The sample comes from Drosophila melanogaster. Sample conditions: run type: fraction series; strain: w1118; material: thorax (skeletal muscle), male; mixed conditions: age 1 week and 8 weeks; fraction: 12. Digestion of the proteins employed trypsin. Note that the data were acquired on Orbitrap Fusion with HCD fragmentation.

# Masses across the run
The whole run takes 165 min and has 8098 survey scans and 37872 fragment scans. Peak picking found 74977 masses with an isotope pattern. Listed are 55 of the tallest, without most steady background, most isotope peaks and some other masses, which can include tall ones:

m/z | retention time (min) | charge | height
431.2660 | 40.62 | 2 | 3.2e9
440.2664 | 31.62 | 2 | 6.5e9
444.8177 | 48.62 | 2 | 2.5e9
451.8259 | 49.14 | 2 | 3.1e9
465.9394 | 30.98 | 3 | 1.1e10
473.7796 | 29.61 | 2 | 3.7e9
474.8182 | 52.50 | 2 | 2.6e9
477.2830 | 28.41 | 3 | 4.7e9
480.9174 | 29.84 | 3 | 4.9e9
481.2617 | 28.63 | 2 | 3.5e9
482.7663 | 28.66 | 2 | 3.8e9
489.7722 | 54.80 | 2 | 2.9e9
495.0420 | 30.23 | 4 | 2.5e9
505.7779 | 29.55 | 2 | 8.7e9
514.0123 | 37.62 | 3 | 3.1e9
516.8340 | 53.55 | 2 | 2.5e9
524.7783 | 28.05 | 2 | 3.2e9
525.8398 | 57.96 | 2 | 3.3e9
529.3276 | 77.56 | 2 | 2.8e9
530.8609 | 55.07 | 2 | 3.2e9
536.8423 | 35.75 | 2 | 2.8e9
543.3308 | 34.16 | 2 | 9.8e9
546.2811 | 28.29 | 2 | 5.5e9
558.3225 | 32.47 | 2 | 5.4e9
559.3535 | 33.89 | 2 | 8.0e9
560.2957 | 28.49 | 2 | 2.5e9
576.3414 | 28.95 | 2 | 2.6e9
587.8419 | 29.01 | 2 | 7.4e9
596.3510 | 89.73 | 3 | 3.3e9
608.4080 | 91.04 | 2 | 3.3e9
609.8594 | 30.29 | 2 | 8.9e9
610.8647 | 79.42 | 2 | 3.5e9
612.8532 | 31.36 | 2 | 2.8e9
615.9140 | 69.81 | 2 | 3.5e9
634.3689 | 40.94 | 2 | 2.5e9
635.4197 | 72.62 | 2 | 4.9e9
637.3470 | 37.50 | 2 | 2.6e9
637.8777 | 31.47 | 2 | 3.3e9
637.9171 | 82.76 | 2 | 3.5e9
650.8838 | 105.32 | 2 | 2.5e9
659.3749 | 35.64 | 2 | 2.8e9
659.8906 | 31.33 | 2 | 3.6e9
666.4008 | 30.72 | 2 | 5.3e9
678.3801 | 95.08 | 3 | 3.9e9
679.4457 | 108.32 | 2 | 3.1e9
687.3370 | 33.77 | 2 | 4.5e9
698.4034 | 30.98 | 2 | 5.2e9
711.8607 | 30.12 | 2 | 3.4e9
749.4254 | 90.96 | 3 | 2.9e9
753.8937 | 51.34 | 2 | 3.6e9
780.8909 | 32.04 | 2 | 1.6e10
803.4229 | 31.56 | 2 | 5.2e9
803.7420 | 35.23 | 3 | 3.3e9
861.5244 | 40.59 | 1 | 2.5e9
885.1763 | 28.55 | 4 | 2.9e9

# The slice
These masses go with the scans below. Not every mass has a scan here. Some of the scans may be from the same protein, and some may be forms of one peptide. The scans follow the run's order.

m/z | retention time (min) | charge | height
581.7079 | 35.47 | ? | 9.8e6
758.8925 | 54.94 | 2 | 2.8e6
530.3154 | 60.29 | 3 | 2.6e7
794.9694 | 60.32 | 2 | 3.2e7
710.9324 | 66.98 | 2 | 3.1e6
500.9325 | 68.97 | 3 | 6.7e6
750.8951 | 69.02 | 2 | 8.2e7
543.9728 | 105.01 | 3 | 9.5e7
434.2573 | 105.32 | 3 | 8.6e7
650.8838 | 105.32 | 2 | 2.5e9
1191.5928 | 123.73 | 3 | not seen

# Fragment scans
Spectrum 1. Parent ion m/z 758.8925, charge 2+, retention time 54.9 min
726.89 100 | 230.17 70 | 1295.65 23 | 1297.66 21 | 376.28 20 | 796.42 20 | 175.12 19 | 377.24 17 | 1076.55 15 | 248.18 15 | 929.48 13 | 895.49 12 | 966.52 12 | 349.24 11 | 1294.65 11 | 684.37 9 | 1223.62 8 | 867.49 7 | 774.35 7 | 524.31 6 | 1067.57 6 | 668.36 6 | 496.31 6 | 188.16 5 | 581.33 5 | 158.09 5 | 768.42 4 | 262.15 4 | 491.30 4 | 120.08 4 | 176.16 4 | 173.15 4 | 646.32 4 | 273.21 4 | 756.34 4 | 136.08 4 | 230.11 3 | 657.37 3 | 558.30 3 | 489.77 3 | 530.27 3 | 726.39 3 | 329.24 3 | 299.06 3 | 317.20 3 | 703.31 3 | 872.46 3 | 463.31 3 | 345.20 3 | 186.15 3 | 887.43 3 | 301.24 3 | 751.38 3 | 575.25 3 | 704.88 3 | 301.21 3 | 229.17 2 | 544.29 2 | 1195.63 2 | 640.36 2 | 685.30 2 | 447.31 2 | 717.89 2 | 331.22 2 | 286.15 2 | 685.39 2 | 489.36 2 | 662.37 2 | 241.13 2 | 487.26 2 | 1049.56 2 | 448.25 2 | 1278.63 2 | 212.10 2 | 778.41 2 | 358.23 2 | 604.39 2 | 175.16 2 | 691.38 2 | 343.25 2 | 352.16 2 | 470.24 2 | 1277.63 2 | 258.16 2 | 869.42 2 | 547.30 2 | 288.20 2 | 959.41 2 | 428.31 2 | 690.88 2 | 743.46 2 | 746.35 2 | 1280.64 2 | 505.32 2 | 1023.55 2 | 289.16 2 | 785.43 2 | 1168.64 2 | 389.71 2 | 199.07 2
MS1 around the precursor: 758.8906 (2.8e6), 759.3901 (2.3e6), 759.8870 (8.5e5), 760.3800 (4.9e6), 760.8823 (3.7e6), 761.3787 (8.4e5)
Matches: {"[TMT6plex]-FFGSQVATQM[Oxidation]R": "99%"}
Assignments: 120.08 (imm(F)); 158.09 (y1-NH3+); 175.12 (y1+); 230.17 (tag ion); 258.16 (y2-CH4SO+); 349.24 (a1+); 377.24 (b1+); 487.26 (y4-CH4SO+); 496.31 (a2+); 524.31 (b2+); 558.30 (y5-CH4SO+); 581.33 (b3+); 640.36 (a4+); 657.37 (y6-CH4SO+); 668.36 (b4+); 726.89 (precursor-CH4SO++); 768.42 (a5+); 778.41 (b5-H2O+); 785.43 (y7-CH4SO+); 796.42 (b5+); 867.49 (a6+); 872.46 (y8-CH4SO+); 895.49 (b6+); 929.48 (y9-CH4SO+); 966.52 (b7+); 1049.56 (b8-H2O+); 1067.57 (b8+); 1076.55 (y10-CH4SO+); 1195.63 (b9+)

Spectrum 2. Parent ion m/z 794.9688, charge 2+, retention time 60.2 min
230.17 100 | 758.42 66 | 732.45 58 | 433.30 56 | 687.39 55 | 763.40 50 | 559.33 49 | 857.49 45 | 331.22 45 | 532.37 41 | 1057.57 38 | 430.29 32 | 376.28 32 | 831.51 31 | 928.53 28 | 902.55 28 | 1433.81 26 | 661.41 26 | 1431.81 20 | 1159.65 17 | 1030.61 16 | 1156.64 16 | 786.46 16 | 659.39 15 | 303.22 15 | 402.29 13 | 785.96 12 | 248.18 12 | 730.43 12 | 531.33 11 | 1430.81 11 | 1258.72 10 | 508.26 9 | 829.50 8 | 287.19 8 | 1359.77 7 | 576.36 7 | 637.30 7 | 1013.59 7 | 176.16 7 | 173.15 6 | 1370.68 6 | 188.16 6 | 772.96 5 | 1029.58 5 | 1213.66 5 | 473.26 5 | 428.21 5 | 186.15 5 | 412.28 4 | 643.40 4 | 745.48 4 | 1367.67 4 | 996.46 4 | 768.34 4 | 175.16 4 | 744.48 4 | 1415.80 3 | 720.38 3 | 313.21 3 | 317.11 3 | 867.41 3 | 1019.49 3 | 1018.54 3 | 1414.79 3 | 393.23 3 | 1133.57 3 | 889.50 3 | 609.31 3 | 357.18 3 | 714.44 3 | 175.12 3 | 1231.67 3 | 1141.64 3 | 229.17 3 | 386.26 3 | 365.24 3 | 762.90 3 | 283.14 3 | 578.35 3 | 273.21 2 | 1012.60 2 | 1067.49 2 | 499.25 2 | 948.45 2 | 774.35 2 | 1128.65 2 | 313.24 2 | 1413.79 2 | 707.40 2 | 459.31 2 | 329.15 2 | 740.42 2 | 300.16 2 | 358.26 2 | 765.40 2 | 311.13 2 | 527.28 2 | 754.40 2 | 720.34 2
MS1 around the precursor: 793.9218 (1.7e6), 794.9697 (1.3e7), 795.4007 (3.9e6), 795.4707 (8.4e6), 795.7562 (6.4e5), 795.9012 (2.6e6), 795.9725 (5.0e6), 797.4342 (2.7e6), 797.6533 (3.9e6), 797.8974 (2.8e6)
Matches: {"[TMT6plex]-TVEQAVAEVGK[TMT6plex]": "99%"}
Assignments: 230.17 (tag ion); 300.16 (internal VAE); 303.22 (a1+); 311.13 (internal EQA-H2O); 329.15 (internal EQA); 331.22 (b1+); 357.18 (internal VEQ); 358.26 (y1-H2O+); 376.28 (y1+); 402.29 (a2+); 412.28 (b2-H2O+); 428.21 (internal VEQA); 430.29 (b2+); 433.30 (y2+); 531.33 (a3+); 532.37 (y3+); 559.33 (b3+); 643.40 (y4-H2O+); 659.39 (a4+); 661.41 (y4+); 687.39 (b4+); 714.44 (y5-H2O+); 730.43 (a5+); 732.45 (y5+); 740.42 (b5-H2O+); 758.42 (b5+); 785.96 (precursor-H2O++); 786.46 (precursor-NH3++); 829.50 (a6+); 831.51 (y6+); 857.49 (b6+); 902.55 (y7+); 928.53 (b7+); 1012.60 (y8-H2O+); 1013.59 (y8-NH3+); 1029.58 (a8+); 1030.61 (y8+); 1057.57 (b8+); 1128.65 (a9+); 1141.64 (y9-H2O+); 1156.64 (b9+); 1159.65 (y9+); 1213.66 (b10+); 1258.72 (y10+)

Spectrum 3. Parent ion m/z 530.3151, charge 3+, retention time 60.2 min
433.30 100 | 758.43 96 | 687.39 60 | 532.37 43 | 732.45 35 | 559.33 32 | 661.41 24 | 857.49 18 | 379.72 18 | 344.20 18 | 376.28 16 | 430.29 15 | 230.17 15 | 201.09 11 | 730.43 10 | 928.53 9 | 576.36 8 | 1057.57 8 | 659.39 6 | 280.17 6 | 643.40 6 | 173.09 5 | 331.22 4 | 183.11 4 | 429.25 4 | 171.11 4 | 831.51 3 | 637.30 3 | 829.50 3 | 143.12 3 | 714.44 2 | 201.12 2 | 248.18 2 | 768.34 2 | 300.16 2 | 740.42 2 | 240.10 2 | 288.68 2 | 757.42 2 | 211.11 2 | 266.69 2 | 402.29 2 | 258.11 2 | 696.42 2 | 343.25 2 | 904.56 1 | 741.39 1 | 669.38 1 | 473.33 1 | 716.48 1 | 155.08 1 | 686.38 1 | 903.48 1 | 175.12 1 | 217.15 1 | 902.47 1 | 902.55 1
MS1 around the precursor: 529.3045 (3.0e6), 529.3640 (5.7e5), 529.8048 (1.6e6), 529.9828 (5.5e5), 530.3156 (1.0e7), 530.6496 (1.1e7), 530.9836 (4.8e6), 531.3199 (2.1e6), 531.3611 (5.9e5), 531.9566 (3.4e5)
Same neutral mass as scan 2, in a different charge state and at about the same time. Shared peaks include scan 2's b8+, y1+, y2+, y3+, y4+, y5+, y6+ and y7+.
Matches: {"[TMT6plex]-TVEQAVAEVGK[TMT6plex]": "99%"}
Assignments: 143.12 (internal AV-CO); 171.11 (internal AV); 173.09 (internal AE-CO); 201.09 (internal AE); 217.15 (y2++); 230.17 (tag ion); 240.10 (internal EQ-H2O); 258.11 (internal EQ); 266.69 (y3++); 300.16 (internal VAE); 331.22 (b1+); 376.28 (y1+); 402.29 (a2+); 430.29 (b2+); 433.30 (y2+); 532.37 (y3+); 559.33 (b3+); 643.40 (y4-H2O+); 659.39 (a4+); 661.41 (y4+); 669.38 (b4-H2O+); 687.39 (b4+); 714.44 (y5-H2O+); 730.43 (a5+); 732.45 (y5+); 740.42 (b5-H2O+); 741.39 (b5-NH3+); 758.43 (b5+); 829.50 (a6+); 831.51 (y6+); 857.49 (b6+); 902.55 (y7+); 928.53 (b7+); 1057.57 (b8+)

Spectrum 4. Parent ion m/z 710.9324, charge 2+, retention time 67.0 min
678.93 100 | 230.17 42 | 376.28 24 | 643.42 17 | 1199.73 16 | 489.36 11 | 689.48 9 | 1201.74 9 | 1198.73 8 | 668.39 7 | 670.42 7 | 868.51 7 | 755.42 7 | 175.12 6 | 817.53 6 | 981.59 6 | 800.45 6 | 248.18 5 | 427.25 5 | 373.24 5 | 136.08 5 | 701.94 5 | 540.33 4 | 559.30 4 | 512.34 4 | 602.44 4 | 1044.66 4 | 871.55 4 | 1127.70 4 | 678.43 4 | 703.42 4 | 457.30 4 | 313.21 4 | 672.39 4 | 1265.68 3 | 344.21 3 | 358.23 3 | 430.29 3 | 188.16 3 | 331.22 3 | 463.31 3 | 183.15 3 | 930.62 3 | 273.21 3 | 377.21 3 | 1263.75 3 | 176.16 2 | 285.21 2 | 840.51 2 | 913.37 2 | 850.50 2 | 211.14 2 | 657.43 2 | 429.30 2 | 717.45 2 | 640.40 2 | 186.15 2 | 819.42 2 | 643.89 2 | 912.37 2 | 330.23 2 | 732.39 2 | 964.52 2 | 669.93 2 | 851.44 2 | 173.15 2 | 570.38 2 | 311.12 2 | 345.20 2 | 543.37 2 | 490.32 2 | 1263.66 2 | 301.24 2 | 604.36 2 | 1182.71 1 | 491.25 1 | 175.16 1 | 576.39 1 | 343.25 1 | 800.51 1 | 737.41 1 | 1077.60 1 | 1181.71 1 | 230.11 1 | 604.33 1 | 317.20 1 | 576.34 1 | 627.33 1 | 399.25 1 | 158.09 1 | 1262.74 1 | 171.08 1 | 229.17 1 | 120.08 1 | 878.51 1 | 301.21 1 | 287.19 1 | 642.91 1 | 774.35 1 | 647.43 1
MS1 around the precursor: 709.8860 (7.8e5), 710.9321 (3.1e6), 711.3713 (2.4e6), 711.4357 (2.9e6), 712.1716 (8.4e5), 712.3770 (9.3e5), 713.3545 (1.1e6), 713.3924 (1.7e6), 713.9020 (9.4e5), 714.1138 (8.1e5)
Matches: {"[TMT6plex]-QVM[Oxidation]SQLIK[TMT6plex]": "60%", "[TMT6plex]-QVM[Oxidation]QSLIK[TMT6plex]": "5%"}
Two adjacent residues could be the other way round.
Assignments (top candidate): 230.17 (tag ion); 330.23 (a1+); 358.23 (b1+); 376.28 (y1+); 429.30 (a2+); 457.30 (b2+); 489.36 (y2+); 540.33 (b3-CH4SO+); 576.34 (a3+); 602.44 (y3+); 604.33 (b3+); 678.93 (precursor-CH4SO++); 755.42 (b5-CH4SO+); 800.51 (y5-NH3+); 817.53 (y5+); 819.42 (b5+); 868.51 (b6-CH4SO+); 981.59 (b7-CH4SO+)

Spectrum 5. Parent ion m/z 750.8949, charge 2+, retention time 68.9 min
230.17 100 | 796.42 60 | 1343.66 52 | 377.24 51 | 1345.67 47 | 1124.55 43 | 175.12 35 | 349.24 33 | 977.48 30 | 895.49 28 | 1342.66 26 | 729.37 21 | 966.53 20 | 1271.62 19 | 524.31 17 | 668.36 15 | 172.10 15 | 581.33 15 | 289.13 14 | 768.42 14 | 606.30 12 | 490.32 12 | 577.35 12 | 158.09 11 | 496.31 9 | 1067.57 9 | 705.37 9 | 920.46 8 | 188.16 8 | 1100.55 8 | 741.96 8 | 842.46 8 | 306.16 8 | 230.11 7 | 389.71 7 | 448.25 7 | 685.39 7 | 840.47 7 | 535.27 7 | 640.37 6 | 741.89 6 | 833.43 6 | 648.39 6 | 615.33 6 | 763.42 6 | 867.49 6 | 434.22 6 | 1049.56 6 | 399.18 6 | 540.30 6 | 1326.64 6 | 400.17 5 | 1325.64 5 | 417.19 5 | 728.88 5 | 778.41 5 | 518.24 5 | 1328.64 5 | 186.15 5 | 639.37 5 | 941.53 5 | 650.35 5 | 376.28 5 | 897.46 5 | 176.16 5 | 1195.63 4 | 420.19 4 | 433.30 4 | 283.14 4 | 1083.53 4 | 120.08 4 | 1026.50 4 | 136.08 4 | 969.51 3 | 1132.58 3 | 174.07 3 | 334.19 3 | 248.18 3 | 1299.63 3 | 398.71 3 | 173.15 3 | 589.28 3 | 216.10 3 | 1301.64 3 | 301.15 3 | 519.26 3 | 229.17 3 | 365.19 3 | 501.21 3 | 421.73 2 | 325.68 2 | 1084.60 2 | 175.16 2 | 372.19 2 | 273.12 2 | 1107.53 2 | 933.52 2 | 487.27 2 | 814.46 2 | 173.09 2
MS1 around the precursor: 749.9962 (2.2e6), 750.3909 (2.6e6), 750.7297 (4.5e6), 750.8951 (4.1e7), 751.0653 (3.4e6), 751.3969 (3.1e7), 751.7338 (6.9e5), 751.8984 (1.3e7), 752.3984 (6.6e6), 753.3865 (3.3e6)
Compared with scan 1, the neutral mass is about 16.00 Da lighter. Recurring here: scan 1's b3+, b4+, b5+, b6+, b7+, b8+, b9+ and y1+.
Matches: {"[TMT6plex]-FFGSQVATQMR": "99%"}
Assignments: 120.08 (imm(F)); 158.09 (y1-NH3+); 173.09 (internal AT); 175.12 (y1+); 216.10 (internal SQ); 230.11 (internal TQ); 230.17 (tag ion); 273.12 (internal GSQ); 283.14 (internal ATQ-H2O); 289.13 (y2-NH3+); 301.15 (internal ATQ); 306.16 (y2+); 349.24 (a1+); 372.19 (internal GSQV); 377.24 (b1+); 417.19 (y3-NH3+); 420.19 (internal FGSQ); 434.22 (y3+); 496.31 (a2+); 518.24 (y4-NH3+); 524.31 (b2+); 535.27 (y4+); 581.33 (b3+); 589.28 (y5-NH3+); 606.30 (y5+); 640.37 (a4+); 650.35 (b4-H2O+); 668.36 (b4+); 705.37 (y6+); 741.89 (precursor-H2O++); 768.42 (a5+); 778.41 (b5-H2O+); 796.42 (b5+); 833.43 (y7+); 867.49 (a6+); 895.49 (b6+); 920.46 (y8+); 966.53 (b7+); 977.48 (y9+); 1049.56 (b8-H2O+); 1067.57 (b8+); 1107.53 (y10-NH3+); 1124.55 (y10+); 1195.63 (b9+)
Likely co-fragmented peptide: [TMT6plex]-EAGQNIVIYEGGVVM[Oxidation]AQAR (3+, m/z 750.73): 487.27 (b3+); 615.33 (b4+); 729.37 (b5+); 842.46 (b6+); 941.53 (b7+)

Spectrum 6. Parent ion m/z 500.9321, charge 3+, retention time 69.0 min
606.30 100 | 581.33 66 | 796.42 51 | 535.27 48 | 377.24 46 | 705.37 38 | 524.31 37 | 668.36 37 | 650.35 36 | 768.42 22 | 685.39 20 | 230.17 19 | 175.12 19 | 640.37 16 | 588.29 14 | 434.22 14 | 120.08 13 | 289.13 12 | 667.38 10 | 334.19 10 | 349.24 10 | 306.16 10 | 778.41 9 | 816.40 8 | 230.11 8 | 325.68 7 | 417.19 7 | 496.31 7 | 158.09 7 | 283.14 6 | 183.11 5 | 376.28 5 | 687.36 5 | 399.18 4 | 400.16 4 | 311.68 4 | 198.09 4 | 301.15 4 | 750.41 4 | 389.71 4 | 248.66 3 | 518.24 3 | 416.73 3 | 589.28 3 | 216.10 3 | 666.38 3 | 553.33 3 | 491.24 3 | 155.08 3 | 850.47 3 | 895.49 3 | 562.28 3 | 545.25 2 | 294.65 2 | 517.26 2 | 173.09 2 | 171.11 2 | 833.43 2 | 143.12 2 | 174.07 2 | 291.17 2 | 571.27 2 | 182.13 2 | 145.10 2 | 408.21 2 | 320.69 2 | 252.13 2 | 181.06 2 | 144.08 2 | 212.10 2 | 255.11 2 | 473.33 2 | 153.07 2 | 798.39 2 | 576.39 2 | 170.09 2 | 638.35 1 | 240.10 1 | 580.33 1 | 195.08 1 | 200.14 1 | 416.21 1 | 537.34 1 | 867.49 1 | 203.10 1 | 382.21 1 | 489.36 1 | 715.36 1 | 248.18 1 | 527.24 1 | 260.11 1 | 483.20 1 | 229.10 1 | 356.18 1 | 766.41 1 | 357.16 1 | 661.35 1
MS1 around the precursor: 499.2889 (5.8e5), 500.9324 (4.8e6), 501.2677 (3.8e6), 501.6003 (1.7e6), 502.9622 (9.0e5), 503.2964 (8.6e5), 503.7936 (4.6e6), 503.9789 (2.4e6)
Same neutral mass as scan 5, at another charge and at about the same time. Recurring here: that scan's b6+, y1+, y2+, y3+, y4+, y5+, y6+ and y7+.
Matches: {"[TMT6plex]-FFGSQVATQMR": "99%"}
Assignments: 120.08 (imm(F)); 143.12 (internal VA-CO); 145.10 (internal AT-CO); 155.08 (internal AT-H2O); 158.09 (y1-NH3+); 171.11 (internal VA); 173.09 (internal AT); 175.12 (y1+); 198.09 (internal SQ-H2O); 212.10 (internal TQ-H2O); 216.10 (internal SQ); 230.11 (internal TQ); 230.17 (tag ion); 260.11 (internal QM); 283.14 (internal ATQ-H2O); 289.13 (y2-NH3+); 294.65 (y5-H2O++); 301.15 (internal ATQ); 306.16 (y2+); 349.24 (a1+); 377.24 (b1+); 408.21 (y7-H2O++); 416.21 (y3-H2O+); 417.19 (y3-NH3+); 434.22 (y3+); 496.31 (a2+); 517.26 (y4-H2O+); 518.24 (y4-NH3+); 524.31 (b2+); 535.27 (y4+); 553.33 (a3+); 581.33 (b3+); 588.29 (y5-H2O+); 589.28 (y5-NH3+); 606.30 (y5+); 640.37 (a4+); 650.35 (b4-H2O+); 668.36 (b4+); 687.36 (y6-H2O+); 705.37 (y6+); 768.42 (a5+); 778.41 (b5-H2O+); 796.42 (b5+); 816.40 (y7-NH3+); 833.43 (y7+); 867.49 (a6+); 895.49 (b6+)

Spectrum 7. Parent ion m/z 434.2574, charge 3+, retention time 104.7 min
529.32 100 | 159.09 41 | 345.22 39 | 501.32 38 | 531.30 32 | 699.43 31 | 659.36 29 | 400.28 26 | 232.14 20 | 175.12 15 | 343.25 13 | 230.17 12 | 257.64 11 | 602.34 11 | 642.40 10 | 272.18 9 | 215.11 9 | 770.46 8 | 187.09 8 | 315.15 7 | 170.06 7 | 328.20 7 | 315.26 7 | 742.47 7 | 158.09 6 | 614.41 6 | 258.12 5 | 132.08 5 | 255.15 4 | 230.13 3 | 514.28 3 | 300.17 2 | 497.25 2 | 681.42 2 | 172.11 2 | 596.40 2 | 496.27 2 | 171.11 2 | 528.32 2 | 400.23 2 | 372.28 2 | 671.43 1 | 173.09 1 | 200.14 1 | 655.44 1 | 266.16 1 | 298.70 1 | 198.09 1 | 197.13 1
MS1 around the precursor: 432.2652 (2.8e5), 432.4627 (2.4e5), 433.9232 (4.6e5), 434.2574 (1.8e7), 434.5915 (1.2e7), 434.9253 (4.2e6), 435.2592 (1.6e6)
Matches: {"[TMT6plex]-LGEIGAWLGR": "99%"}
Assignments: 158.09 (y1-NH3+); 159.09 (imm(W)); 171.11 (internal IG); 175.12 (y1+); 215.11 (y2-NH3+); 230.13 (internal AW-CO); 230.17 (tag ion); 232.14 (y2+); 257.64 (y4-NH3++); 258.12 (internal AW); 266.16 (y4++); 272.18 (internal WL-CO); 300.17 (internal WL); 315.15 (internal GAW); 315.26 (a1+); 328.20 (y3-NH3+); 343.25 (b1+); 345.22 (y3+); 372.28 (a2+); 400.28 (b2+); 501.32 (a3+); 514.28 (y4-NH3+); 529.32 (b3+); 531.30 (y4+); 602.34 (y5+); 614.41 (a4+); 642.40 (b4+); 659.36 (y6+); 671.43 (a5+); 681.42 (b5-H2O+); 699.43 (b5+); 742.47 (a6+); 770.46 (b6+)

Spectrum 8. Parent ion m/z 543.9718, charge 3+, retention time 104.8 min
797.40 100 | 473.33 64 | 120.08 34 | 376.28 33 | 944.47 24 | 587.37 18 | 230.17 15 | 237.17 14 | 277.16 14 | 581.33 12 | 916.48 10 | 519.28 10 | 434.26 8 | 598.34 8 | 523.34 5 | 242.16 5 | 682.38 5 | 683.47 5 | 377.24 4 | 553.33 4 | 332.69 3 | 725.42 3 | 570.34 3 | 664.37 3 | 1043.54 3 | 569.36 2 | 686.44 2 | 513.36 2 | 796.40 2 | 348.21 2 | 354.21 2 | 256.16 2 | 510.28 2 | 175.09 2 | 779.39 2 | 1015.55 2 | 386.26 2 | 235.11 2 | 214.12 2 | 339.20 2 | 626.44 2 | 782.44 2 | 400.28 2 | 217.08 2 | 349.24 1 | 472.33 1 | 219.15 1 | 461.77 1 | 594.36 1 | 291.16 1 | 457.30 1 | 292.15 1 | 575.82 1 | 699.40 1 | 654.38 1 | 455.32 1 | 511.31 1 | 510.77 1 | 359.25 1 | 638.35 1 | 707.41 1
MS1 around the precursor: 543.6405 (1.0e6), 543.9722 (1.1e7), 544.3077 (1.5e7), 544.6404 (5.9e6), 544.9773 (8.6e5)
Matches: {"[TMT6plex]-FGFTDFVNPK[TMT6plex]": "99%"}
Assignments: 120.08 (imm(F)); 214.12 (internal VN); 217.08 (internal TD); 230.17 (tag ion); 237.17 (y2++); 349.24 (a1+); 359.25 (y1-NH3+); 376.28 (y1+); 377.24 (b1+); 434.26 (b2+); 455.32 (y2-H2O+); 473.33 (y2+); 553.33 (a3+); 569.36 (y3-H2O+); 570.34 (y3-NH3+); 581.33 (b3+); 587.37 (y3+); 654.38 (a4+); 664.37 (b4-H2O+); 682.38 (b4+); 686.44 (y4+); 779.39 (b5-H2O+); 797.40 (b5+); 916.48 (a6+); 944.47 (b6+); 1015.55 (a7+); 1043.54 (b7+)

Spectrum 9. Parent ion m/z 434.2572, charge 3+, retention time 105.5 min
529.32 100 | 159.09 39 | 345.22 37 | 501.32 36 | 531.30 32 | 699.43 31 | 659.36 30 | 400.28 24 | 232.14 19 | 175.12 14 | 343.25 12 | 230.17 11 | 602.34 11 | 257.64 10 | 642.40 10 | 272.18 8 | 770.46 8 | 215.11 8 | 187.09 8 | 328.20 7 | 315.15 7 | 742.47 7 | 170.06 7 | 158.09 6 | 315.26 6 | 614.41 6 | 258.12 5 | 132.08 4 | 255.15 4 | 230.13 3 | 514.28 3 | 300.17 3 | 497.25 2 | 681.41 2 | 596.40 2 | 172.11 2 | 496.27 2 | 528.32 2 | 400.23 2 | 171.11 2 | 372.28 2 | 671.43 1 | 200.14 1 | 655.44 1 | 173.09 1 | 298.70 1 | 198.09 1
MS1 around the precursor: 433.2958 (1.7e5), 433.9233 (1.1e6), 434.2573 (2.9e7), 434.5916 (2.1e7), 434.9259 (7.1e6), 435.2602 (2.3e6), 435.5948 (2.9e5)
Same precursor as scan 7. The peaks in common include that scan's b5+, b6+, y1+, y2+, y3+, y4+, y5+ and y6+.
Matches: {"[TMT6plex]-LGEIGAWLGR": "99%"}
Assignments: 158.09 (y1-NH3+); 159.09 (imm(W)); 171.11 (internal IG); 175.12 (y1+); 215.11 (y2-NH3+); 230.13 (internal AW-CO); 230.17 (tag ion); 232.14 (y2+); 257.64 (y4-NH3++); 258.12 (internal AW); 272.18 (internal WL-CO); 300.17 (internal WL); 315.15 (internal GAW); 315.26 (a1+); 328.20 (y3-NH3+); 343.25 (b1+); 345.22 (y3+); 372.28 (a2+); 400.28 (b2+); 501.32 (a3+); 514.28 (y4-NH3+); 529.32 (b3+); 531.30 (y4+); 602.34 (y5+); 614.41 (a4+); 642.40 (b4+); 659.36 (y6+); 671.43 (a5+); 681.41 (b5-H2O+); 699.43 (b5+); 742.47 (a6+); 770.46 (b6+)

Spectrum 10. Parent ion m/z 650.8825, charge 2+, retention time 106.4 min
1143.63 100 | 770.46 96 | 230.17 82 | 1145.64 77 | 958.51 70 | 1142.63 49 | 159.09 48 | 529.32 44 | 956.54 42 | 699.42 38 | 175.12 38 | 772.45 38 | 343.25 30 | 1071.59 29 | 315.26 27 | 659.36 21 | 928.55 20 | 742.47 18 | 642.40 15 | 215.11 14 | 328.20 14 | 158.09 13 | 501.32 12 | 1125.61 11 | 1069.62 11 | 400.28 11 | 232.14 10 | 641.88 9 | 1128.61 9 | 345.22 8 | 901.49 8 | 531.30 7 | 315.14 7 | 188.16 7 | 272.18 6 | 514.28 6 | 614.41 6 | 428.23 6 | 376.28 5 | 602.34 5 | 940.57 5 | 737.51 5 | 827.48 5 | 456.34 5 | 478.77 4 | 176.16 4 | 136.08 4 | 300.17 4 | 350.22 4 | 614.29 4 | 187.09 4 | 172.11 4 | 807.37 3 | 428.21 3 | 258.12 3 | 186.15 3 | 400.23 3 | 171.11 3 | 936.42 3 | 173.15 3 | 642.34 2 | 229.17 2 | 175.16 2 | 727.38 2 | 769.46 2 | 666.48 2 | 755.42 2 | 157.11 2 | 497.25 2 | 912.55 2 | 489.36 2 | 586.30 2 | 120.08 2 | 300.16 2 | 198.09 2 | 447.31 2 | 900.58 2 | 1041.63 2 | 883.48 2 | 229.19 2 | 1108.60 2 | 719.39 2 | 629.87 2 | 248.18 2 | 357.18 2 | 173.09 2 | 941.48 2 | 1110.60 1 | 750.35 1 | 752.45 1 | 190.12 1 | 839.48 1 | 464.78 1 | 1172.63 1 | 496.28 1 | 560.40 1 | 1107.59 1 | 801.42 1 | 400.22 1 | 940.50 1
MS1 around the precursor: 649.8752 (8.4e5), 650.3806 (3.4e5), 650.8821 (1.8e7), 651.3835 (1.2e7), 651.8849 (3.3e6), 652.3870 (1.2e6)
The same neutral mass as scan 7, at another charge, but 2 min later. Shared peaks include scan 7's b5+, b6+, y1+, y2+, y3+, y4+, y5+ and y6+.
Matches: {"[TMT6plex]-LGEIGAWLGR": "99%"}
Assignments: 157.11 (y1-H2O+); 158.09 (y1-NH3+); 159.09 (imm(W)); 171.11 (internal IG); 175.12 (y1+); 215.11 (y2-NH3+); 230.17 (tag ion); 232.14 (y2+); 258.12 (internal AW); 272.18 (internal WL-CO); 300.16 (internal GEI); 300.17 (internal WL); 315.14 (internal GAW); 315.26 (a1+); 328.20 (y3-NH3+); 343.25 (b1+); 345.22 (y3+); 357.18 (internal GEIG); 400.28 (b2+); 428.23 (internal IGAW); 501.32 (a3+); 514.28 (y4-NH3+); 529.32 (b3+); 531.30 (y4+); 602.34 (y5+); 614.41 (a4+); 641.88 (precursor-H2O++); 642.34 (y6-NH3+); 642.40 (b4+); 659.36 (y6+); 699.42 (b5+); 742.47 (a6+); 752.45 (b6-H2O+); 755.42 (y7-NH3+); 770.46 (b6+); 772.45 (y7+); 883.48 (y8-H2O+); 901.49 (y8+); 928.55 (a7+); 940.50 (y9-H2O+); 941.48 (y9-NH3+); 956.54 (b7+); 958.51 (y9+); 1041.63 (a8+); 1069.62 (b8+)

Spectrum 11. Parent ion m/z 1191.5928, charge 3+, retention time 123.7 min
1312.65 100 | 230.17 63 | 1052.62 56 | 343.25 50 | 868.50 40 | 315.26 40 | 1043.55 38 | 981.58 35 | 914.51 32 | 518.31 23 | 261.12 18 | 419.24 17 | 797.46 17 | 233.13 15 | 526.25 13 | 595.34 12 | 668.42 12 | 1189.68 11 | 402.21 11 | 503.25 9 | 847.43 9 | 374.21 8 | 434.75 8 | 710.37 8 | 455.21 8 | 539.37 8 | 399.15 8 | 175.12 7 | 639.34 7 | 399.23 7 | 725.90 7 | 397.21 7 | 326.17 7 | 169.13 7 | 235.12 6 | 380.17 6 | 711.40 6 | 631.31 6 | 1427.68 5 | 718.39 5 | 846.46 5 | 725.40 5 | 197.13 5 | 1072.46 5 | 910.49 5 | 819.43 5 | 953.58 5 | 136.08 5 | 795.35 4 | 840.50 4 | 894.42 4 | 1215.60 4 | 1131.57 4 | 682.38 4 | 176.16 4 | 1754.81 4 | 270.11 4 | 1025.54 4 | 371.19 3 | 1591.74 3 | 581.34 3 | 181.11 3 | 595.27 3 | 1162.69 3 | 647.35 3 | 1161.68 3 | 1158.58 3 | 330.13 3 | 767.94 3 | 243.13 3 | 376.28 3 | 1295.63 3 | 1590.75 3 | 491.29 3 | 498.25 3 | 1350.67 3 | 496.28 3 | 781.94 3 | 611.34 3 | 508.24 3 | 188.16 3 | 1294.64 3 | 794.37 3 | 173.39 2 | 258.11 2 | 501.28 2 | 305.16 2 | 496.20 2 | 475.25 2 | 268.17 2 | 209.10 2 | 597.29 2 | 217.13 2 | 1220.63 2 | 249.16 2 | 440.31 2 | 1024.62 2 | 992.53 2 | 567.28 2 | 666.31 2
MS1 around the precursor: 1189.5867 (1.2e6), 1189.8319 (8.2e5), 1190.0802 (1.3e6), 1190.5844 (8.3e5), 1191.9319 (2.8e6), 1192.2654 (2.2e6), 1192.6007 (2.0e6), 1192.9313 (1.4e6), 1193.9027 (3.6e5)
Matches: {"[TMT6plex]-IPVEEALAHPYLEQYYDPGDEPVAEVPFR": "99%"}
Assignments: 136.08 (imm(Y)); 169.13 (internal PV-CO); 175.12 (y1+); 181.11 (internal AH-CO); 197.13 (internal PV); 209.10 (internal AH); 230.17 (tag ion); 233.13 (internal PY-CO); 235.12 (internal HP); 243.13 (internal LE); 258.11 (internal EQ); 261.12 (internal PY); 268.17 (internal PVA); 270.11 (internal DPG); 305.16 (y2-NH3+); 315.26 (a1+); 326.17 (internal PVE); 330.13 (internal EEA); 343.25 (b1+); 371.19 (internal LEQ); 374.21 (internal PYL); 397.21 (internal EPVA); 399.15 (internal PGDE); 402.21 (y3-NH3+); 419.24 (y3+); 440.31 (b2+); 455.21 (internal PVEE); 496.20 (internal PGDEP); 496.28 (internal PVAEV); 501.28 (y4-NH3+); 503.25 (internal PYLE); 518.31 (y4+); 526.25 (internal PVEEA); 539.37 (b3+); 595.27 (internal PGDEPV); 595.34 (b9++); 631.31 (internal PYLEQ); 639.34 (internal PVEEAL); 647.35 (y5+); 668.42 (b4+); 718.39 (y6+); 725.40 (b11++); 725.90 (b11++ M+1); 781.94 (b12++); 794.37 (internal PYLEQY); 797.46 (b5+); 840.50 (a6+); 846.46 (b13++); 868.50 (b6+); 910.49 (b14++); 914.51 (y8+); 953.58 (a7+); 981.58 (b7+); 1024.62 (a8+); 1025.54 (y9-H2O+); 1043.55 (y9+); 1052.62 (b8+); 1158.58 (y10+); 1161.68 (a9+); 1162.69 (a9+ M+1); 1189.68 (b9+); 1215.60 (y11+); 1294.64 (y12-H2O+); 1295.63 (y12-NH3+); 1312.65 (y12+); 1427.68 (y13+); 1590.75 (y14+); 1591.74 (y14+ M+1)

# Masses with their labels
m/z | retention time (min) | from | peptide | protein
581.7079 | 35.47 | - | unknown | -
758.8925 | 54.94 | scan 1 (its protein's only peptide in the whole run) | [TMT6plex]-FFGSQVATQM[Oxidation]R | pAbp (rests on one peptide)
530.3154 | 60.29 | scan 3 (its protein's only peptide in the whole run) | [TMT6plex]-TVEQAVAEVGK[TMT6plex] | FI09233p (B3DN97) (rests on one peptide)
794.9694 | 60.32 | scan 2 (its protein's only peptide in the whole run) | [TMT6plex]-TVEQAVAEVGK[TMT6plex] | FI09233p (B3DN97) (rests on one peptide)
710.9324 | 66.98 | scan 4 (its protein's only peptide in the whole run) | [TMT6plex]-QVM[Oxidation]SQLIK[TMT6plex] (uncertain) | Uncharacterized protein, isoform B (A8JV07), if the peptide is right (rests on one peptide)
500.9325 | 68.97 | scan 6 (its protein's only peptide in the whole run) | [TMT6plex]-FFGSQVATQMR | pAbp (rests on one peptide)
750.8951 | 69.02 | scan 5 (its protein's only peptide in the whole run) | [TMT6plex]-FFGSQVATQMR | pAbp (rests on one peptide)
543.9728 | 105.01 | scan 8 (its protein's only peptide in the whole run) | [TMT6plex]-FGFTDFVNPK[TMT6plex] | Fdh (rests on one peptide)
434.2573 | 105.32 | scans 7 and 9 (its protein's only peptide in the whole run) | [TMT6plex]-LGEIGAWLGR | ATPsynF (rests on one peptide)
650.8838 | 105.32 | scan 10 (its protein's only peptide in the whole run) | [TMT6plex]-LGEIGAWLGR | ATPsynF (rests on one peptide)
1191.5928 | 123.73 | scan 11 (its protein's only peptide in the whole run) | [TMT6plex]-IPVEEALAHPYLEQYYDPGDEPVAEVPFR | rl (rests on one peptide)